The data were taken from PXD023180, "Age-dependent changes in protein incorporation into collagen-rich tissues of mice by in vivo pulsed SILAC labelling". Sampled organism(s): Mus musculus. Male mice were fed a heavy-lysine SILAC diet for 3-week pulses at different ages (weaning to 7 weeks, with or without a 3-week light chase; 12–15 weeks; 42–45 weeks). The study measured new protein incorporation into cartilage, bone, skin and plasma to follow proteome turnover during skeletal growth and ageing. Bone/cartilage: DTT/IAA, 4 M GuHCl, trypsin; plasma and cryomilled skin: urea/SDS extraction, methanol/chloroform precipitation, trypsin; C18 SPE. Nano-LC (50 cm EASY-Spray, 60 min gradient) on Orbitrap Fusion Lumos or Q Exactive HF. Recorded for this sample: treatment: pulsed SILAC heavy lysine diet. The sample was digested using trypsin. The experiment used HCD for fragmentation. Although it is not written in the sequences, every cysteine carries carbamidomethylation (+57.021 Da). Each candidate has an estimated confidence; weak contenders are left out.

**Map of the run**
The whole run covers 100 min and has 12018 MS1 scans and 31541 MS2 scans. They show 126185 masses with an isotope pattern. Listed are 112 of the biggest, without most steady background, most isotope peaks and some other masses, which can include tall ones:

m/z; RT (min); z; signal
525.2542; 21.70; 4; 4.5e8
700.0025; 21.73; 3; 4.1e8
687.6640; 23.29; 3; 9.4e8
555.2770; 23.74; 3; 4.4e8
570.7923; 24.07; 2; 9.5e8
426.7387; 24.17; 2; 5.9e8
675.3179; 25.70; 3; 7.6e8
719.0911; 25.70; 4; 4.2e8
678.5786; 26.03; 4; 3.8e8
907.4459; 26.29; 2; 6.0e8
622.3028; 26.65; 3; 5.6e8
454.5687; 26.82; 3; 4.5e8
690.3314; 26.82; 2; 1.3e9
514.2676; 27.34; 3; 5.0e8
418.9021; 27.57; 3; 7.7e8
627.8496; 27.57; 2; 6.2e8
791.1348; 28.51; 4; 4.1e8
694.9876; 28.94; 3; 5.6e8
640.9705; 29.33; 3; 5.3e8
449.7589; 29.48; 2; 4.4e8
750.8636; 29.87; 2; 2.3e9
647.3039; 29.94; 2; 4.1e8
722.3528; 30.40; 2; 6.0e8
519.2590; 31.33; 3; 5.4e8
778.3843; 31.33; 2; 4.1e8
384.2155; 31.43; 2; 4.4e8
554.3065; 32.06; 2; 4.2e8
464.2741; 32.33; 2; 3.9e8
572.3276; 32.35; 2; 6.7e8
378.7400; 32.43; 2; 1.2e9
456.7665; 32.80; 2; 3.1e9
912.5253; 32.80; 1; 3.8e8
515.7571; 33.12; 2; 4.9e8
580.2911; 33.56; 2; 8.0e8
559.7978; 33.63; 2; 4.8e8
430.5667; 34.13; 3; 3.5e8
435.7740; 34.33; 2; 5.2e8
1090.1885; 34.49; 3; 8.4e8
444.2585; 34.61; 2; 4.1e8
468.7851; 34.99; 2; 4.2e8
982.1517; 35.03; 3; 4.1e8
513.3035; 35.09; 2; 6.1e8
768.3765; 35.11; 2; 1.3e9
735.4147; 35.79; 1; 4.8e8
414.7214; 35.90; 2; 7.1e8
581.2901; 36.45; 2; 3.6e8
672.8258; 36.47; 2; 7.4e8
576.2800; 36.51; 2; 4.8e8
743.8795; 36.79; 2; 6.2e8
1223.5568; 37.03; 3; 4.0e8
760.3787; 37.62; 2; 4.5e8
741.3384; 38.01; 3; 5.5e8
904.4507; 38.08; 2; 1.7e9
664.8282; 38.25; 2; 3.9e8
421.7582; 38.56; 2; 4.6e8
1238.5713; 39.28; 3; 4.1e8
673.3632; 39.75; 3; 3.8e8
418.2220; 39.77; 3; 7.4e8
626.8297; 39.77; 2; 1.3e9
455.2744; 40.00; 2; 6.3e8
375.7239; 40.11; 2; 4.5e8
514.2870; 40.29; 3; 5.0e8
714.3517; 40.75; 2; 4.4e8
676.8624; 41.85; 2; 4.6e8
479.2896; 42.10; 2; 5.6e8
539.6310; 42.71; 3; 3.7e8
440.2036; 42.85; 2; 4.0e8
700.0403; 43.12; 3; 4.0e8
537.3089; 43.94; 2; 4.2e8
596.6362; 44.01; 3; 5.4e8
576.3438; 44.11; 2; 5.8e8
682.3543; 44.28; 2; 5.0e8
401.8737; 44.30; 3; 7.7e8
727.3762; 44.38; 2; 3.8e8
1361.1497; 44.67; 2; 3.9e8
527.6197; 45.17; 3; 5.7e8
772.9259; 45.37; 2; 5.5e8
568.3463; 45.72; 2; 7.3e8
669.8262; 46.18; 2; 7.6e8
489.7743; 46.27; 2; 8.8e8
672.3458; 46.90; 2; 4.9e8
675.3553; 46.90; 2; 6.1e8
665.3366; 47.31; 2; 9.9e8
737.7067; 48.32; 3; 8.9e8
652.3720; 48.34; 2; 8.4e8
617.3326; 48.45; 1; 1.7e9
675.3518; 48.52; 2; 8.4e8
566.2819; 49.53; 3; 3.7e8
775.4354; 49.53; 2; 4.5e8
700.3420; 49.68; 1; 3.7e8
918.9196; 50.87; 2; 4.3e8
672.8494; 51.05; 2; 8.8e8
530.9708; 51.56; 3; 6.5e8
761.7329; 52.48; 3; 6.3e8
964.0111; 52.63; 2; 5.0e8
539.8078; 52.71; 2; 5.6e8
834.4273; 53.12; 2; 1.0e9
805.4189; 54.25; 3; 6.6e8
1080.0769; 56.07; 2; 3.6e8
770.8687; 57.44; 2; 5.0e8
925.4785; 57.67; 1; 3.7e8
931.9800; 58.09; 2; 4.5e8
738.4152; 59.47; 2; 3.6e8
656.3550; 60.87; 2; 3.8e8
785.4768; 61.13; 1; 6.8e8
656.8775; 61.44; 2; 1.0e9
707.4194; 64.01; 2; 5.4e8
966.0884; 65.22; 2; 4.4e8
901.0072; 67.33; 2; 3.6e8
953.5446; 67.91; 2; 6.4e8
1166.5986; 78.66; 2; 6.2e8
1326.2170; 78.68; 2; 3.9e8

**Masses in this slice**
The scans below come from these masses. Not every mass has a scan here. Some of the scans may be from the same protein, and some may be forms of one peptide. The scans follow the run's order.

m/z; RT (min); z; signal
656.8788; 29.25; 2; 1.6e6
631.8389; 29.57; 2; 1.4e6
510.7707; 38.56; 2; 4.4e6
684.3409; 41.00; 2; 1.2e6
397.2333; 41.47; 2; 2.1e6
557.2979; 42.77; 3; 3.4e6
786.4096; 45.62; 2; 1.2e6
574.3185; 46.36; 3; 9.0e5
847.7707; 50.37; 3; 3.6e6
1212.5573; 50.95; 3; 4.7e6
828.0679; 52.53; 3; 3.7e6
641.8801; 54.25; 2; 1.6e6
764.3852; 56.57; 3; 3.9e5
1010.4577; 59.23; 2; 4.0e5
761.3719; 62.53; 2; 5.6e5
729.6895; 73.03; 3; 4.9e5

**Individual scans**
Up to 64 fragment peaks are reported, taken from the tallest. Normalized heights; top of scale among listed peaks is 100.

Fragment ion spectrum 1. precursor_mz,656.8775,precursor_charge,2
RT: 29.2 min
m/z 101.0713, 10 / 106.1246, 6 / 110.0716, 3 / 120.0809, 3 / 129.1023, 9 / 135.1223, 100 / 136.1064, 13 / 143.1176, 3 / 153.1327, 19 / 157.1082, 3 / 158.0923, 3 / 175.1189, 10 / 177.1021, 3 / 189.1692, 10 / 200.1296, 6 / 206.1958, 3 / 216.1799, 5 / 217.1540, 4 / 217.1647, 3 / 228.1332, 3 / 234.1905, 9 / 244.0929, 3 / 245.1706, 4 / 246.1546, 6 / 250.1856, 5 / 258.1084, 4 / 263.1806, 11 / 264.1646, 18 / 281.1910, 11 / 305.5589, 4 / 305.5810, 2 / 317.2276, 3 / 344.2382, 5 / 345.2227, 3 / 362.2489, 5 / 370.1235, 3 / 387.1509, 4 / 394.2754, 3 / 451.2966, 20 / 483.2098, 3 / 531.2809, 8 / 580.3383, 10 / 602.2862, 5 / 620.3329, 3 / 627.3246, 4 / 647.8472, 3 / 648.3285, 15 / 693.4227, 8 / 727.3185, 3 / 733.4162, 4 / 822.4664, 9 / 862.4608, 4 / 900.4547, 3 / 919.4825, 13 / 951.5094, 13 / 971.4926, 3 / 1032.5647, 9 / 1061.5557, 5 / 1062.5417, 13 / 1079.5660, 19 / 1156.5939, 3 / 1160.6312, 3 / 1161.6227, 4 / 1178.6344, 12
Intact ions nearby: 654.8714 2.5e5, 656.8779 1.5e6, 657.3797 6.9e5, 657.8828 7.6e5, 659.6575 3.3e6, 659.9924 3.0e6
Ion assignments: 153.13 is y1, 281.19 is y2, 394.28 is y3, 451.30 is y4, 580.34 is y5, 693.42 is y6, 822.47 is y7, 951.51 is y8, 1079.57 is y9, 1178.63 is y10, 234.19 is b2, 362.25 is b3, 620.33 is b5, 733.42 is b6, 862.46 is b7, 919.48 is b8, 1032.56 is b9, 1160.63 is b10, 135.12 is y1-H2O, 136.11 is y1-NH3, 263.18 is y2-H2O, 264.16 is y2-NH3, 1061.56 is y9-H2O, 1062.54 is y9-NH3, 531.28 is y9-H2O++, 216.18 is b2-H2O, 217.16 is b2-NH3, 344.24 is b3-H2O, 345.22 is b3-NH3, 206.20 is a2, 228.13 is internal VQ, 258.11 is internal QE, 387.15 is internal QEE, 101.07 is immonium Q
Hits:
1. K[+6.0201]VQEELEGLQK[+6.0201] (confident, 99%)

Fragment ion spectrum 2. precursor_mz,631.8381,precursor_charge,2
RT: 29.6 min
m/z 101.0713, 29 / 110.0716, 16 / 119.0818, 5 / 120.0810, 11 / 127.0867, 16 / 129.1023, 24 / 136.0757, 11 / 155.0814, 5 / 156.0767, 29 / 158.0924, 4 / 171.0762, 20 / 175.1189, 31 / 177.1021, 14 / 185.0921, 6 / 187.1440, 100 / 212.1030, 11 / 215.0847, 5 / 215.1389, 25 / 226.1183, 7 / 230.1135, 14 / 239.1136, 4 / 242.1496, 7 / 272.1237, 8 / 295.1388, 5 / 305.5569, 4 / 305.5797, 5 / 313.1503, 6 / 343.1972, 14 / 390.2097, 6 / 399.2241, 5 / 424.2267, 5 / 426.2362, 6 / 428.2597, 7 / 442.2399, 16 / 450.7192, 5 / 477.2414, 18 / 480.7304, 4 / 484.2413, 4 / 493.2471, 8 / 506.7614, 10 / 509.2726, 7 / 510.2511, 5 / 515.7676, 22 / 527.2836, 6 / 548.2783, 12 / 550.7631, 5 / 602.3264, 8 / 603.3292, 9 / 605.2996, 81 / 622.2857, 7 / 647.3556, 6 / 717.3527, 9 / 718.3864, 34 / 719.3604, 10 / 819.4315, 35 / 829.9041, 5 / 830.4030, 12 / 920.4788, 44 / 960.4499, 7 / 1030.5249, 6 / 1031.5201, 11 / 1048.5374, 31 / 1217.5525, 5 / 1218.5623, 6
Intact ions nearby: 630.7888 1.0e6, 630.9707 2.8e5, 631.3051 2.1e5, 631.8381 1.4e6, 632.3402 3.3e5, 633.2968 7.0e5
Ion assignments: 175.12 is y1, 390.21 is y3, 477.24 is y4, 548.28 is y5, 605.30 is y6, 718.39 is y7, 819.43 is y8, 920.48 is y9, 1048.54 is y10, 215.14 is b2, 343.20 is b3, 158.09 is y1-NH3, 1030.52 is y10-H2O, 1031.52 is y10-NH3, 515.77 is y10-H2O++, 426.24 is b4-H2O, 527.28 is b5-H2O, 187.14 is a2, 212.10 is internal QT-H2O, 230.11 is internal QT, 242.15 is internal IQ, 101.07 is immonium Q
Hits:
1. TIQTTLGASSQR (confident, 99%)

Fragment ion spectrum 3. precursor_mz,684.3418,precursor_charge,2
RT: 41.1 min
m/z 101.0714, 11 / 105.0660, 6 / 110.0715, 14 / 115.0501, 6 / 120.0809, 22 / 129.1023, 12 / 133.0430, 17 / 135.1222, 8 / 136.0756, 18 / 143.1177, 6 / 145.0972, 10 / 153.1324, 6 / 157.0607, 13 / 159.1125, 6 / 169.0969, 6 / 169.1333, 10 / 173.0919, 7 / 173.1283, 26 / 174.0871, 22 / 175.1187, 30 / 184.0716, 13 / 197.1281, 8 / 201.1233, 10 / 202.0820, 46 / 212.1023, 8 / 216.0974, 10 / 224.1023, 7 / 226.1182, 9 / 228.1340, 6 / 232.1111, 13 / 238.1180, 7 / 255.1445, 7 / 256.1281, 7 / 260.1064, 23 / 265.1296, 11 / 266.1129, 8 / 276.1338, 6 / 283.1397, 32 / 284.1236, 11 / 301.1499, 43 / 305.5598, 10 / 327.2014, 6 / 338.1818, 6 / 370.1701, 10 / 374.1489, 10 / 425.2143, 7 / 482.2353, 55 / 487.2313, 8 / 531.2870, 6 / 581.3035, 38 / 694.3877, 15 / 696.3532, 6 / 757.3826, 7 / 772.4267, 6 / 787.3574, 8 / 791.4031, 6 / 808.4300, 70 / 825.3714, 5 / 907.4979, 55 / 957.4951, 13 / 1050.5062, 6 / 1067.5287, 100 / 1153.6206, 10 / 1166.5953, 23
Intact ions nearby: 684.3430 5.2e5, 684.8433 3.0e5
Ion assignments: 175.12 is y1, 338.18 is y2, 425.21 is y3, 482.24 is y4, 581.30 is y5, 694.39 is y6, 808.43 is y7, 907.50 is y8, 1067.53 is y9, 1166.60 is y10, 202.08 is b2, 301.15 is b3, 791.40 is y7-NH3, 1050.51 is y9-NH3, 184.07 is b2-H2O, 283.14 is b3-H2O, 284.12 is b3-NH3, 174.09 is a2, 228.13 is internal NL, 232.11 is internal VC-CO, 260.11 is internal VC, 327.20 is internal VNL, 374.15 is internal CVN, 487.23 is internal CVNL, 133.04 is immonium C(cam), 136.08 is immonium Y
Hits:
1. NSVCVNLVGSYR (confident, 99%)

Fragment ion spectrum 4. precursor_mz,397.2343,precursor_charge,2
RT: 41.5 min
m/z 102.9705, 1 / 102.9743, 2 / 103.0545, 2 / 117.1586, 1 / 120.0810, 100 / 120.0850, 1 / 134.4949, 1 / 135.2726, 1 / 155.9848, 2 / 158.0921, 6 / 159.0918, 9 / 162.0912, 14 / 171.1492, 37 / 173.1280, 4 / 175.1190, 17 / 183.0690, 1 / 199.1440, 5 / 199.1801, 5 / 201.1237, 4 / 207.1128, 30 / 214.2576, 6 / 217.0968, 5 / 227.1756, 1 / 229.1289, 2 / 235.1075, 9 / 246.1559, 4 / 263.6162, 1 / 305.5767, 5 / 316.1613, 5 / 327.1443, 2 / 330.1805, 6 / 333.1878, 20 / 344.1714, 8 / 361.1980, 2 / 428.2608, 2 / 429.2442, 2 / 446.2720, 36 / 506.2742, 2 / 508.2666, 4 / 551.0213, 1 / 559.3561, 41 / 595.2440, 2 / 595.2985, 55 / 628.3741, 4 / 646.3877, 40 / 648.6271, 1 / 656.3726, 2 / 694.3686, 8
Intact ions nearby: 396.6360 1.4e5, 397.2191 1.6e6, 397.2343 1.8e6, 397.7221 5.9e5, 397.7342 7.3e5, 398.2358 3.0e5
Ion assignments: 175.12 is y1, 246.16 is y2, 333.19 is y3, 446.27 is y4, 559.36 is y5, 646.39 is y6, 235.11 is b2, 158.09 is y1-NH3, 229.13 is y2-NH3, 316.16 is y3-NH3, 428.26 is y4-H2O, 429.24 is y4-NH3, 628.37 is y6-H2O, 217.10 is b2-H2O, 330.18 is b3-H2O, 207.11 is a2, 173.13 is internal SL-CO, 199.18 is internal LL-CO, 201.12 is internal SL, 227.18 is internal LL, 120.08 is immonium F
Hits:
1. FSLLSAR (fairly confident, 90%)

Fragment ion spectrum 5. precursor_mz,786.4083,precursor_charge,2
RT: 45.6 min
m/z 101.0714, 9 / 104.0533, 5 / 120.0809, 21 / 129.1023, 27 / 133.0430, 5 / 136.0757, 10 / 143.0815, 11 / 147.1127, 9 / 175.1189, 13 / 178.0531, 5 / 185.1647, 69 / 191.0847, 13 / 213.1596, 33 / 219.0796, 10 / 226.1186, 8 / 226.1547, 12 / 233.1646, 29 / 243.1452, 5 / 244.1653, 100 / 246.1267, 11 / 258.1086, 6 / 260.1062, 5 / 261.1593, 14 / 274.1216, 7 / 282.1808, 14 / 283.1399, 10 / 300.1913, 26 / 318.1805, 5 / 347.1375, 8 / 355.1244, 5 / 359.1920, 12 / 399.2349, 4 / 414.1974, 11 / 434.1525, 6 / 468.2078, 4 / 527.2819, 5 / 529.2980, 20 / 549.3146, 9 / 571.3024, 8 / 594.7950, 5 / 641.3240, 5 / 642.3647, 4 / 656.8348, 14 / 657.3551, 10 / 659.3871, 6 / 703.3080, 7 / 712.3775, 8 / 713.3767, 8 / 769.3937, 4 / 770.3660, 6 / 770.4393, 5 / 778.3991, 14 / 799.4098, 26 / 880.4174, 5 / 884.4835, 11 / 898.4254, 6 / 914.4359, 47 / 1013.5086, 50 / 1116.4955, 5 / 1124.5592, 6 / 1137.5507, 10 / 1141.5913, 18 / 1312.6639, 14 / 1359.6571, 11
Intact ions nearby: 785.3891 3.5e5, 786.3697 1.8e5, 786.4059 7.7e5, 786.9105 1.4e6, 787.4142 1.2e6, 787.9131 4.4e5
Ion assignments: 147.11 is y1, 244.17 is y2, 359.19 is y3, 529.30 is y5, 657.36 is y6, 770.44 is y7, 884.48 is y8, 1141.59 is y10, 1359.66 is y12, 213.16 is b2, 300.19 is b3, 129.10 is y1-H2O, 226.15 is y2-H2O, 1124.56 is y10-NH3, 282.18 is b3-H2O, 898.43 is b8-NH3, 185.16 is a2, 191.08 is internal SM-CO, 219.08 is internal SM, 258.11 is internal QE, 260.11 is internal MQ, 347.14 is internal SMQ, 414.20 is internal QGLD, 101.07 is immonium Q, 104.05 is immonium M
Hits:
1. LVSMQENLQGLDPK (confident, 99%)

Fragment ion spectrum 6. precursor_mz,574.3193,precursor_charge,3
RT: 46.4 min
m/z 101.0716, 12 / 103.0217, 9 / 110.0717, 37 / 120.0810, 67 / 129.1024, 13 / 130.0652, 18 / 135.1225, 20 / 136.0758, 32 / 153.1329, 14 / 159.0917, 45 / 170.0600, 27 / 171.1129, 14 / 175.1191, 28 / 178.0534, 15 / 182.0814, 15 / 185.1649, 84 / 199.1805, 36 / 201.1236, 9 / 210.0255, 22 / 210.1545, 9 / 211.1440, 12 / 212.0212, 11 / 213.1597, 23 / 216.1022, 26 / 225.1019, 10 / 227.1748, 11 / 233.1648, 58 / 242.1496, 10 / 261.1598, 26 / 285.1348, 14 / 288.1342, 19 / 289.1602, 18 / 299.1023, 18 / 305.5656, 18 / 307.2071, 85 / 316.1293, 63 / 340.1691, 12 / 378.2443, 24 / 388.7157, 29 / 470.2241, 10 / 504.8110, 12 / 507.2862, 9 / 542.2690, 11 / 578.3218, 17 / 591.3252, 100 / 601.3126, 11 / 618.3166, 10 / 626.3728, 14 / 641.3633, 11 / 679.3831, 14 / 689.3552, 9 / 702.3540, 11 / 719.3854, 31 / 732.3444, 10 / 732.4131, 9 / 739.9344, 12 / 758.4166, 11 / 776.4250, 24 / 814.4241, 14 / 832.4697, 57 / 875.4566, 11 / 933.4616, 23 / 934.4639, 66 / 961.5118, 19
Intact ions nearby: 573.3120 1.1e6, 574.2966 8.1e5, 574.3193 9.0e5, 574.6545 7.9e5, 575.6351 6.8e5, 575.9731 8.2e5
Ion assignments: 153.13 is y1, 210.15 is y2, 307.21 is y3, 378.24 is y4, 507.29 is y5, 578.32 is y6, 776.43 is y8, 388.72 is y8++, 261.16 is b2, 135.12 is y1-H2O, 758.42 is y8-H2O, 814.42 is b7-H2O, 233.16 is a2, 470.22 is internal PTAEA, 110.07 is immonium H, 120.08 is immonium F
Hits:
1. LFIFHSSLPTAEAPGK[+6.0201] (confident, 99%)

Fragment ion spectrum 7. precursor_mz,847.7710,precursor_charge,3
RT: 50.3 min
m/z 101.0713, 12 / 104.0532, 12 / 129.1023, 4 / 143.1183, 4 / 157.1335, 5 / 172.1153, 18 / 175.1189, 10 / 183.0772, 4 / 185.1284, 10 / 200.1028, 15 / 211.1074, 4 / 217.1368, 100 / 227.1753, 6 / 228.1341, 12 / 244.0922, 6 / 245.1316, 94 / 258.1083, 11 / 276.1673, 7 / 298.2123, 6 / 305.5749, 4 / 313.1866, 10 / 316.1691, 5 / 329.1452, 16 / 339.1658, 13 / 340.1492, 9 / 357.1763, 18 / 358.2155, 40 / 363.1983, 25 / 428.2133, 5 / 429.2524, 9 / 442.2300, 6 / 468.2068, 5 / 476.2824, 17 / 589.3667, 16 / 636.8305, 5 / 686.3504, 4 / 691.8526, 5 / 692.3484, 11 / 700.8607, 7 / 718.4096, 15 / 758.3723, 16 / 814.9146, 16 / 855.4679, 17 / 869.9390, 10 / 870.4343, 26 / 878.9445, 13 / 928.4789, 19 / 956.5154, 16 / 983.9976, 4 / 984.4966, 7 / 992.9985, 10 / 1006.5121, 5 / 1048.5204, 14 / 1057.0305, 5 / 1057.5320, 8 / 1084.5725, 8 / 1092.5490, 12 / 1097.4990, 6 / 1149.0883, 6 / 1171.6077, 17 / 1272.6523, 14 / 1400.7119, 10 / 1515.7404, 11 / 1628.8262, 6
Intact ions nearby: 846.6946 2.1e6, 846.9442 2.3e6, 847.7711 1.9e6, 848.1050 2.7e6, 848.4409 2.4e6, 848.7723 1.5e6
Ion assignments: 175.12 is y1, 276.17 is y2, 363.20 is y3, 476.28 is y4, 589.37 is y5, 718.41 is y6, 855.47 is y7, 956.52 is y8, 1084.57 is y9, 1171.61 is y10, 1272.65 is y11, 636.83 is y11++, 1400.71 is y12, 700.86 is y12++, 1515.74 is y13, 758.37 is y13++, 1628.83 is y14, 814.91 is y14++, 878.94 is y15++, 928.48 is y16++, 993.00 is y17++, 1057.03 is y18++, 1092.55 is y19++, 1149.09 is y20++, 245.13 is b2, 358.22 is b3, 429.25 is b4, 686.35 is b6, 691.85 is y12-H2O++, 692.35 is y12-NH3++, 869.94 is y15-H2O++, 870.43 is y15-NH3++, 984.00 is y17-H2O++, 1048.52 is y18-NH3++, 217.14 is a2, 157.13 is internal LA-CO, 185.13 is internal LA, 200.10 is internal AQ, 227.18 is internal LL, 228.13 is internal VQ, 244.09 is internal DQ, 258.11 is internal QE, 298.21 is internal LLA, 313.19 is internal LAQ, 329.15 is internal AQE, 339.17 is internal QEV-H2O, 357.18 is internal QEV, 428.21 is internal AQEV, 442.23 is internal LAQE, 101.07 is immonium Q, 104.05 is immonium M, 984.50 is y17-H2O++ isotope, 1057.53 is y18++ isotope
Hits:
1. MLLAQEVQLDQTSQTHELLSTR (confident, 99%)

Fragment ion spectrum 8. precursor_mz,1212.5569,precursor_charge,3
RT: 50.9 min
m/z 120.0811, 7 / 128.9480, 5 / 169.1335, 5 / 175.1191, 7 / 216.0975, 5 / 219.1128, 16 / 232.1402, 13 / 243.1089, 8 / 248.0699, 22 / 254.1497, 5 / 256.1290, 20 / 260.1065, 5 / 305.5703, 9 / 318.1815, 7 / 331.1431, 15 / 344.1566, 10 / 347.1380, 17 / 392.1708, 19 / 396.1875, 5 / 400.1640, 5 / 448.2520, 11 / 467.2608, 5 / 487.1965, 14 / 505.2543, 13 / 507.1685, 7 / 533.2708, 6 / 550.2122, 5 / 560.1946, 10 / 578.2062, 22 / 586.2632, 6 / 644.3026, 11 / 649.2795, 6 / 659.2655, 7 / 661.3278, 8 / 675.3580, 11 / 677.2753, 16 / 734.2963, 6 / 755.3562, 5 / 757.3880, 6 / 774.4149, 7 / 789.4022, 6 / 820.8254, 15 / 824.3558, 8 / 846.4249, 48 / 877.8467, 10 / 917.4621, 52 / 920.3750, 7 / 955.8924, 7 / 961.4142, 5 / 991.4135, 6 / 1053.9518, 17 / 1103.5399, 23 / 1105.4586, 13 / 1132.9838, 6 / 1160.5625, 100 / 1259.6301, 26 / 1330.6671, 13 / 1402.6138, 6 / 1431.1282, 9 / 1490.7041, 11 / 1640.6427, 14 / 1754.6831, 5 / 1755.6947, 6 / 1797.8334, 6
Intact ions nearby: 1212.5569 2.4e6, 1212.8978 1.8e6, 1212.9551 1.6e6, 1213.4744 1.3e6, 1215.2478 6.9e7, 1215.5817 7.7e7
Ion assignments: 175.12 is y1, 448.25 is y4, 824.36 is y7, 961.41 is y8, 1640.64 is y14, 820.83 is y14++, 1754.68 is y15, 877.85 is y15++, 955.89 is y17++, 1053.95 is y19++, 1132.98 is y21++, 1402.61 is y26++, 1431.13 is y27++, 219.11 is b2, 318.18 is b3, 533.27 is b5, 661.33 is b6, 774.41 is b7, 644.30 is b6-NH3, 757.39 is b7-NH3, 254.15 is internal GPV, 256.13 is internal SAP, 344.16 is internal TNQ, 467.26 is internal PVGVN, 120.08 is immonium F, 1755.69 is y15 isotope
Hits:
1. FAVTNQIGPVEVDSAPVGVNPCYDGSHTCDTTAR via the M+1 peak (fairly confident, 90%)

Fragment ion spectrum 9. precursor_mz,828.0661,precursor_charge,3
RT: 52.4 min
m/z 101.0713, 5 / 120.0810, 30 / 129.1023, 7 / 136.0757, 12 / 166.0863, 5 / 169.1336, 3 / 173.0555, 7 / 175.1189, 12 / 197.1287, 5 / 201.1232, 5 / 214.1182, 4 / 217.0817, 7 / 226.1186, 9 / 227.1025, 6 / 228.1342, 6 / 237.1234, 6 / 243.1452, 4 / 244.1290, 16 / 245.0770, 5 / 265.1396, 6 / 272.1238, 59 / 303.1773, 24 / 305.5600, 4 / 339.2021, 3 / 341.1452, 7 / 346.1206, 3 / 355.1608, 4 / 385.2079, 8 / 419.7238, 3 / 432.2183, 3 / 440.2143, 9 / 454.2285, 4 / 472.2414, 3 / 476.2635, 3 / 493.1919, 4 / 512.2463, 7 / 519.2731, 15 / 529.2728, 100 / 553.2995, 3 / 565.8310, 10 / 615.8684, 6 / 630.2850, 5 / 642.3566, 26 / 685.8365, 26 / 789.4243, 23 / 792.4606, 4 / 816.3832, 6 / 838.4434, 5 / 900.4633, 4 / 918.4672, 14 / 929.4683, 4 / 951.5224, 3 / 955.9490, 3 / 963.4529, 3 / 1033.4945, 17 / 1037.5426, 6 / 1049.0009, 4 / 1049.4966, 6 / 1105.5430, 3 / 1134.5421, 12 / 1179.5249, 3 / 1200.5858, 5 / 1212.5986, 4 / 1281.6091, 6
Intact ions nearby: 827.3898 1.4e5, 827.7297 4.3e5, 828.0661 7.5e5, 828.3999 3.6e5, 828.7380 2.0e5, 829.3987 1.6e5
Ion assignments: 175.12 is y1, 303.18 is y2, 432.22 is y3, 529.27 is y4, 265.14 is y4++, 642.36 is y5, 789.42 is y6, 918.47 is y7, 1033.49 is y8, 1134.54 is y9, 1281.61 is y10, 955.95 is y16++, 1049.00 is y18++, 1105.54 is y19++, 173.06 is b2, 272.12 is b3, 385.21 is b4, 472.24 is b5, 1200.59 is b12, 512.25 is y4-NH3, 900.46 is y7-H2O, 454.23 is b5-H2O, 553.30 is b6-H2O, 244.13 is a3, 201.12 is internal IS, 214.12 is internal VN, 217.08 is internal TD, 227.10 is internal PE, 243.15 is internal NK, 245.08 is internal DE, 346.12 is internal TDE, 355.16 is internal PEQ, 493.19 is internal FTDE, 101.07 is immonium Q, 120.08 is immonium F, 1049.50 is y18++ isotope
Hits:
1. DGVISVNKDSGQFTDEFLPEQR via the M+1 peak (fairly confident, 90%)

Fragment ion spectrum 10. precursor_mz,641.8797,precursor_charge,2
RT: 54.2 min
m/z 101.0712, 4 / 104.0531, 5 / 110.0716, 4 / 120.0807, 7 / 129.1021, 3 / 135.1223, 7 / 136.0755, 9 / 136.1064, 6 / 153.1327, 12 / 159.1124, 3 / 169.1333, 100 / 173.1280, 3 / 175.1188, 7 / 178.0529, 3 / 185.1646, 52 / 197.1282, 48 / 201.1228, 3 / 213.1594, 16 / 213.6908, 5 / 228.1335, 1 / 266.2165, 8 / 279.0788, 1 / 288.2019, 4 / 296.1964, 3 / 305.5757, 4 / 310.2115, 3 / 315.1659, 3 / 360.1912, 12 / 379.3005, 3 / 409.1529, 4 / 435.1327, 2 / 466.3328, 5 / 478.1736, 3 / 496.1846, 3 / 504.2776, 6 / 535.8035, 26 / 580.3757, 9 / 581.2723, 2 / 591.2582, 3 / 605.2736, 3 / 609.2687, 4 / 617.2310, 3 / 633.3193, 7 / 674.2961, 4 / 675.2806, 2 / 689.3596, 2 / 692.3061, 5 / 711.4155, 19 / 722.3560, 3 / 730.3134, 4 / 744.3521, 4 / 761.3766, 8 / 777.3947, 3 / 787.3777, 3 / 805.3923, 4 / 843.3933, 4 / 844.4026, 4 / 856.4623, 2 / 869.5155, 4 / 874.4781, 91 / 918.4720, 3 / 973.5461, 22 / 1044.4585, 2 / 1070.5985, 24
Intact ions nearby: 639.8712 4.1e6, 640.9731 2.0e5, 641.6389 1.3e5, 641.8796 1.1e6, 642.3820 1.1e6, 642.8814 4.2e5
Ion assignments: 153.13 is y1, 266.22 is y2, 379.30 is y3, 466.33 is y4, 580.38 is y5, 711.42 is y6, 874.48 is y7, 973.55 is y8, 1070.60 is y9, 535.80 is y9++, 213.16 is b2, 310.21 is b3, 135.12 is y1-H2O, 136.11 is y1-NH3, 856.46 is y7-H2O, 185.16 is a2, 169.13 is internal PV-CO, 173.13 is internal SL-CO, 197.13 is internal PV, 201.12 is internal SL, 315.17 is internal NSL, 360.19 is internal PVY, 409.15 is internal YMN, 496.18 is internal YMNS, 605.27 is internal PVYMN, 692.31 is internal PVYMNS, 104.05 is immonium M, 136.08 is immonium Y
Hits:
1. VLPVYMNSLLK[+6.0201] (confident, 99%)

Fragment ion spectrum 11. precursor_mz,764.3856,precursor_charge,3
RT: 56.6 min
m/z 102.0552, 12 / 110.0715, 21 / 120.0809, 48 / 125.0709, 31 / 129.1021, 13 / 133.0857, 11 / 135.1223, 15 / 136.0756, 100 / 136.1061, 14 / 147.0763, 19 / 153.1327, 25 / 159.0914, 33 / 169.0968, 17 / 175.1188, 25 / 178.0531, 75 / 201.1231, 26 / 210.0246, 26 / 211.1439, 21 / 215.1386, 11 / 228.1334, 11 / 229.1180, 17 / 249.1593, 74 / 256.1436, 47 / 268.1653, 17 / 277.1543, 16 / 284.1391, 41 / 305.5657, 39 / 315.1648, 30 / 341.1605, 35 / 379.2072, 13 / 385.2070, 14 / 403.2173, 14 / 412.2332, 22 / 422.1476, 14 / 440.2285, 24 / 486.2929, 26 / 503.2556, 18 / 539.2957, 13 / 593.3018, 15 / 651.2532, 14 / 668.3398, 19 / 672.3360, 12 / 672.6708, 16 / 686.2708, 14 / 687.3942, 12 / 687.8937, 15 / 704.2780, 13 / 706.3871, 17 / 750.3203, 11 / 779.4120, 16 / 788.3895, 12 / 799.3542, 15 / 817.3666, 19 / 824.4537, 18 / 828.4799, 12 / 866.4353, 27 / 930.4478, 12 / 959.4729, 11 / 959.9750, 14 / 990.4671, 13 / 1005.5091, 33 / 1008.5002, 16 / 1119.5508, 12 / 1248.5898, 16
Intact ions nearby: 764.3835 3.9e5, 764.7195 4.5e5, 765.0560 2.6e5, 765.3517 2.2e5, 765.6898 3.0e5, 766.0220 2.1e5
Ion assignments: 153.13 is y1, 779.41 is y6, 1005.51 is y8, 503.26 is y8++, 1119.55 is y9, 1248.59 is y10, 788.39 is y13++, 866.44 is y15++, 959.47 is y16++, 672.34 is y17+++, 277.15 is b2, 135.12 is y1-H2O, 136.11 is y1-NH3, 256.14 is y4-NH3++, 249.16 is a2, 341.16 is internal PWG, 385.21 is internal GVVE, 440.23 is internal PWGV, 539.30 is internal PWGVV, 668.34 is internal PWGVVE, 102.06 is immonium E, 110.07 is immonium H, 120.08 is immonium F, 136.08 is immonium Y, 159.09 is immonium W, 672.67 is y17+++ isotope, 959.98 is y16++ isotope
Hits:
1. LYPWGVVEVENPEHNDFLK[+6.0201] (confident, 99%)

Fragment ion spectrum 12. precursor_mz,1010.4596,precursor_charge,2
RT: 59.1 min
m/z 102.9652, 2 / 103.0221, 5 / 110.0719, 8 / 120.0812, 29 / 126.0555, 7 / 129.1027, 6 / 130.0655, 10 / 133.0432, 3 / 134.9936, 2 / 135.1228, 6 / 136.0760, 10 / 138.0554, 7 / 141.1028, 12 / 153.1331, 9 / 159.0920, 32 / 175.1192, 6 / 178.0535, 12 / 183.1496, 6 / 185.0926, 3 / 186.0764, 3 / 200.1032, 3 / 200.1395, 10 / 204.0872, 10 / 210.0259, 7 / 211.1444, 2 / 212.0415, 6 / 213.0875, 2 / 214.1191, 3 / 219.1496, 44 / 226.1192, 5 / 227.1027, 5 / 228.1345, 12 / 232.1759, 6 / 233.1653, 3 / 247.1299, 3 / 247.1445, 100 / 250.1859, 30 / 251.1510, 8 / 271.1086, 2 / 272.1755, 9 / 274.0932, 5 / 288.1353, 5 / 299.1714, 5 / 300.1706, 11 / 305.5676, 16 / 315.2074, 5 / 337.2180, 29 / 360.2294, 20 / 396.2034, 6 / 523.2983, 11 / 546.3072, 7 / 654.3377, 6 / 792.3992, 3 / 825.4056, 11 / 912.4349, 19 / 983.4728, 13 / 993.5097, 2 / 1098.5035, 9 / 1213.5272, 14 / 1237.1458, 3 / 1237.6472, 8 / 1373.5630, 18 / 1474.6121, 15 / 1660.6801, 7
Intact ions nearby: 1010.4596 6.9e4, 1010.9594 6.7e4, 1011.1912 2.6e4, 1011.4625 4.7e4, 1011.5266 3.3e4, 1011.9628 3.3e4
Ion assignments: 153.13 is y1, 250.19 is y2, 337.22 is y3, 523.30 is y4, 654.34 is y5, 825.41 is y7, 912.43 is y8, 983.47 is y9, 1098.50 is y10, 1213.53 is y11, 1373.56 is y12, 1474.61 is y13, 1660.68 is y14, 247.14 is b2, 360.23 is b3, 546.31 is b4, 135.12 is y1-H2O, 232.18 is y2-H2O, 219.15 is a2, 185.09 is internal SP, 272.18 is internal IW-CO, 288.14 is internal WT, 300.17 is internal IW, 120.08 is immonium F, 133.04 is immonium C(cam), 159.09 is immonium W
Hits:
1. VFIWTCDDASGNMWSPK[+6.0201] (confident, 99%)

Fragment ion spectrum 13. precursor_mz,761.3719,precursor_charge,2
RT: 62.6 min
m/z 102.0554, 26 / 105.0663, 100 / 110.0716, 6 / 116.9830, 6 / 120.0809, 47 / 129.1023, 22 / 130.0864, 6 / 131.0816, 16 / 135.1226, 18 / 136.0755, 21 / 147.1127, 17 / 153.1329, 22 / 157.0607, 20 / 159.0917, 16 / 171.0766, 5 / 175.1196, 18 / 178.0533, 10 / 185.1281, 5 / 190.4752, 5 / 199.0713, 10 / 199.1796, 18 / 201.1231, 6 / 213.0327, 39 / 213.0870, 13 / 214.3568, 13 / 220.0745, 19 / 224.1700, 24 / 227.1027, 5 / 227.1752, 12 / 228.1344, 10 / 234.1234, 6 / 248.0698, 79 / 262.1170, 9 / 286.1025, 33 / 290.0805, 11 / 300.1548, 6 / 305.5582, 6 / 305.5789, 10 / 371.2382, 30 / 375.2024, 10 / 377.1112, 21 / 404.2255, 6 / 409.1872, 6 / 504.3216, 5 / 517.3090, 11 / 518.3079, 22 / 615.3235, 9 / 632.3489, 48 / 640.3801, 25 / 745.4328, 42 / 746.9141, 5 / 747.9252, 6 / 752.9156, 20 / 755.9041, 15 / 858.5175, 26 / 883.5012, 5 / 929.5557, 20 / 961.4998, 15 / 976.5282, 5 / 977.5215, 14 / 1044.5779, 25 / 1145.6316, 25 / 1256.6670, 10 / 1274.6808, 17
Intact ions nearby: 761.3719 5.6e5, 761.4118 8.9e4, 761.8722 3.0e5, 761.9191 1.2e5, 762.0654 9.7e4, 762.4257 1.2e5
Ion assignments: 153.13 is y1, 224.17 is y2, 371.24 is y3, 518.31 is y4, 632.35 is y5, 745.43 is y6, 858.52 is y7, 929.56 is y8, 1044.58 is y9, 1145.63 is y10, 1274.68 is y11, 248.07 is b2, 377.11 is b3, 135.12 is y1-H2O, 615.32 is y5-NH3, 1256.67 is y11-H2O, 220.07 is a2, 185.13 is internal AL, 199.18 is internal LI-CO, 227.18 is internal LI, 228.13 is internal IN, 234.12 is internal NF-CO, 262.12 is internal NF, 290.08 is internal CE, 300.15 is internal DAL, 375.20 is internal INF, 409.19 is internal NFF, 102.06 is immonium E, 120.08 is immonium F
Hits:
1. SCETDALINFFAK[+6.0201] (confident, 99%)

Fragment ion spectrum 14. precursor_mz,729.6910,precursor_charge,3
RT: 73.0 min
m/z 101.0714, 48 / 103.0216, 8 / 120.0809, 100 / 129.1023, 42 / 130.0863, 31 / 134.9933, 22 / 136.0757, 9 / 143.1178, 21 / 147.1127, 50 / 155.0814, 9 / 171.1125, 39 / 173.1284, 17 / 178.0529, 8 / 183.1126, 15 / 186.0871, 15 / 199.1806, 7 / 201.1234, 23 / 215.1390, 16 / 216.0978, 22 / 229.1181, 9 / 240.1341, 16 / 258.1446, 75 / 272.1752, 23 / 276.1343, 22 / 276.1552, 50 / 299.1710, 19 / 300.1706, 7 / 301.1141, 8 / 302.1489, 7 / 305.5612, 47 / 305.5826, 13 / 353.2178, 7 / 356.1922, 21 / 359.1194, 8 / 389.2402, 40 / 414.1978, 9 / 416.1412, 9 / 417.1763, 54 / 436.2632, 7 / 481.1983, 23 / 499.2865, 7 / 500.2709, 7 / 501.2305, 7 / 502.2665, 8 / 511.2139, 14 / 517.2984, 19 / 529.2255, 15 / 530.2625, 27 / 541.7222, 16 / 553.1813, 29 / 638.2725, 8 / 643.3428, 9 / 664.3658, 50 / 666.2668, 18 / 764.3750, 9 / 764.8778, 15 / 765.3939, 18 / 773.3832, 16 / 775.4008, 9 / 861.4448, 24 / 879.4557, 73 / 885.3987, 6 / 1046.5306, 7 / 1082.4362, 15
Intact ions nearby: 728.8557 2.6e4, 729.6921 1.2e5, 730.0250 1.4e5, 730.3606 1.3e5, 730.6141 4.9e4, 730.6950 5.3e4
Ion assignments: -
Hits: no confident match

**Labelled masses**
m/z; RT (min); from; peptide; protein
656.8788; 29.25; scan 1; K[+6.0201]VQEELEGLQK[+6.0201]; Scara3
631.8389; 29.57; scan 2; TIQTTLGASSQR; Scara3
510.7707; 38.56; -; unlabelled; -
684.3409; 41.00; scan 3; NSVCVNLVGSYR; Nid2
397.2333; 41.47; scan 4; FSLLSAR; Scara3
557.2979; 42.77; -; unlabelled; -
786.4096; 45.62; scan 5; LVSMQENLQGLDPK; Scara3
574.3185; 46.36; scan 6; LFIFHSSLPTAEAPGK[+6.0201]; Sec24d
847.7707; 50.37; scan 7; MLLAQEVQLDQTSQTHELLSTR; Scara3
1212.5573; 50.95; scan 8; FAVTNQIGPVEVDSAPVGVNPCYDGSHTCDTTAR via the M+1 peak; Nid2
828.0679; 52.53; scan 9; DGVISVNKDSGQFTDEFLPEQR via the M+1 peak; Nid2
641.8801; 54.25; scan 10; VLPVYMNSLLK[+6.0201]; Sec24d
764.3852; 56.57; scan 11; LYPWGVVEVENPEHNDFLK[+6.0201]; Septin2
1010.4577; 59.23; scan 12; VFIWTCDDASGNMWSPK[+6.0201]; Sec13
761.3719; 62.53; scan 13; SCETDALINFFAK[+6.0201]; Sec24d
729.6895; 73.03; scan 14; unlabelled; -

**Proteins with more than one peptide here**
- Scans 1, 2, 4, 5 and 7: 5 peptides of Scavenger receptor class A member 3 (Scara3, Q8C850). These scans cover residues 98-111, 131-163, 278-289 and 417-423 of its 606 residues.
- Scans 3, 8 and 9: 3 peptides of Nidogen-2 (Nid2, O88322). These scans cover residues 765-798, 838-849 and 1364-1385 of its 1403 residues.
- Scans 6, 10 and 13: 3 peptides of SEC24 homolog D, COPII coat complex component (Sec24d, Q6NXL1). These scans cover residues 577-592, 779-791 and 841-851 of its 1032 residues.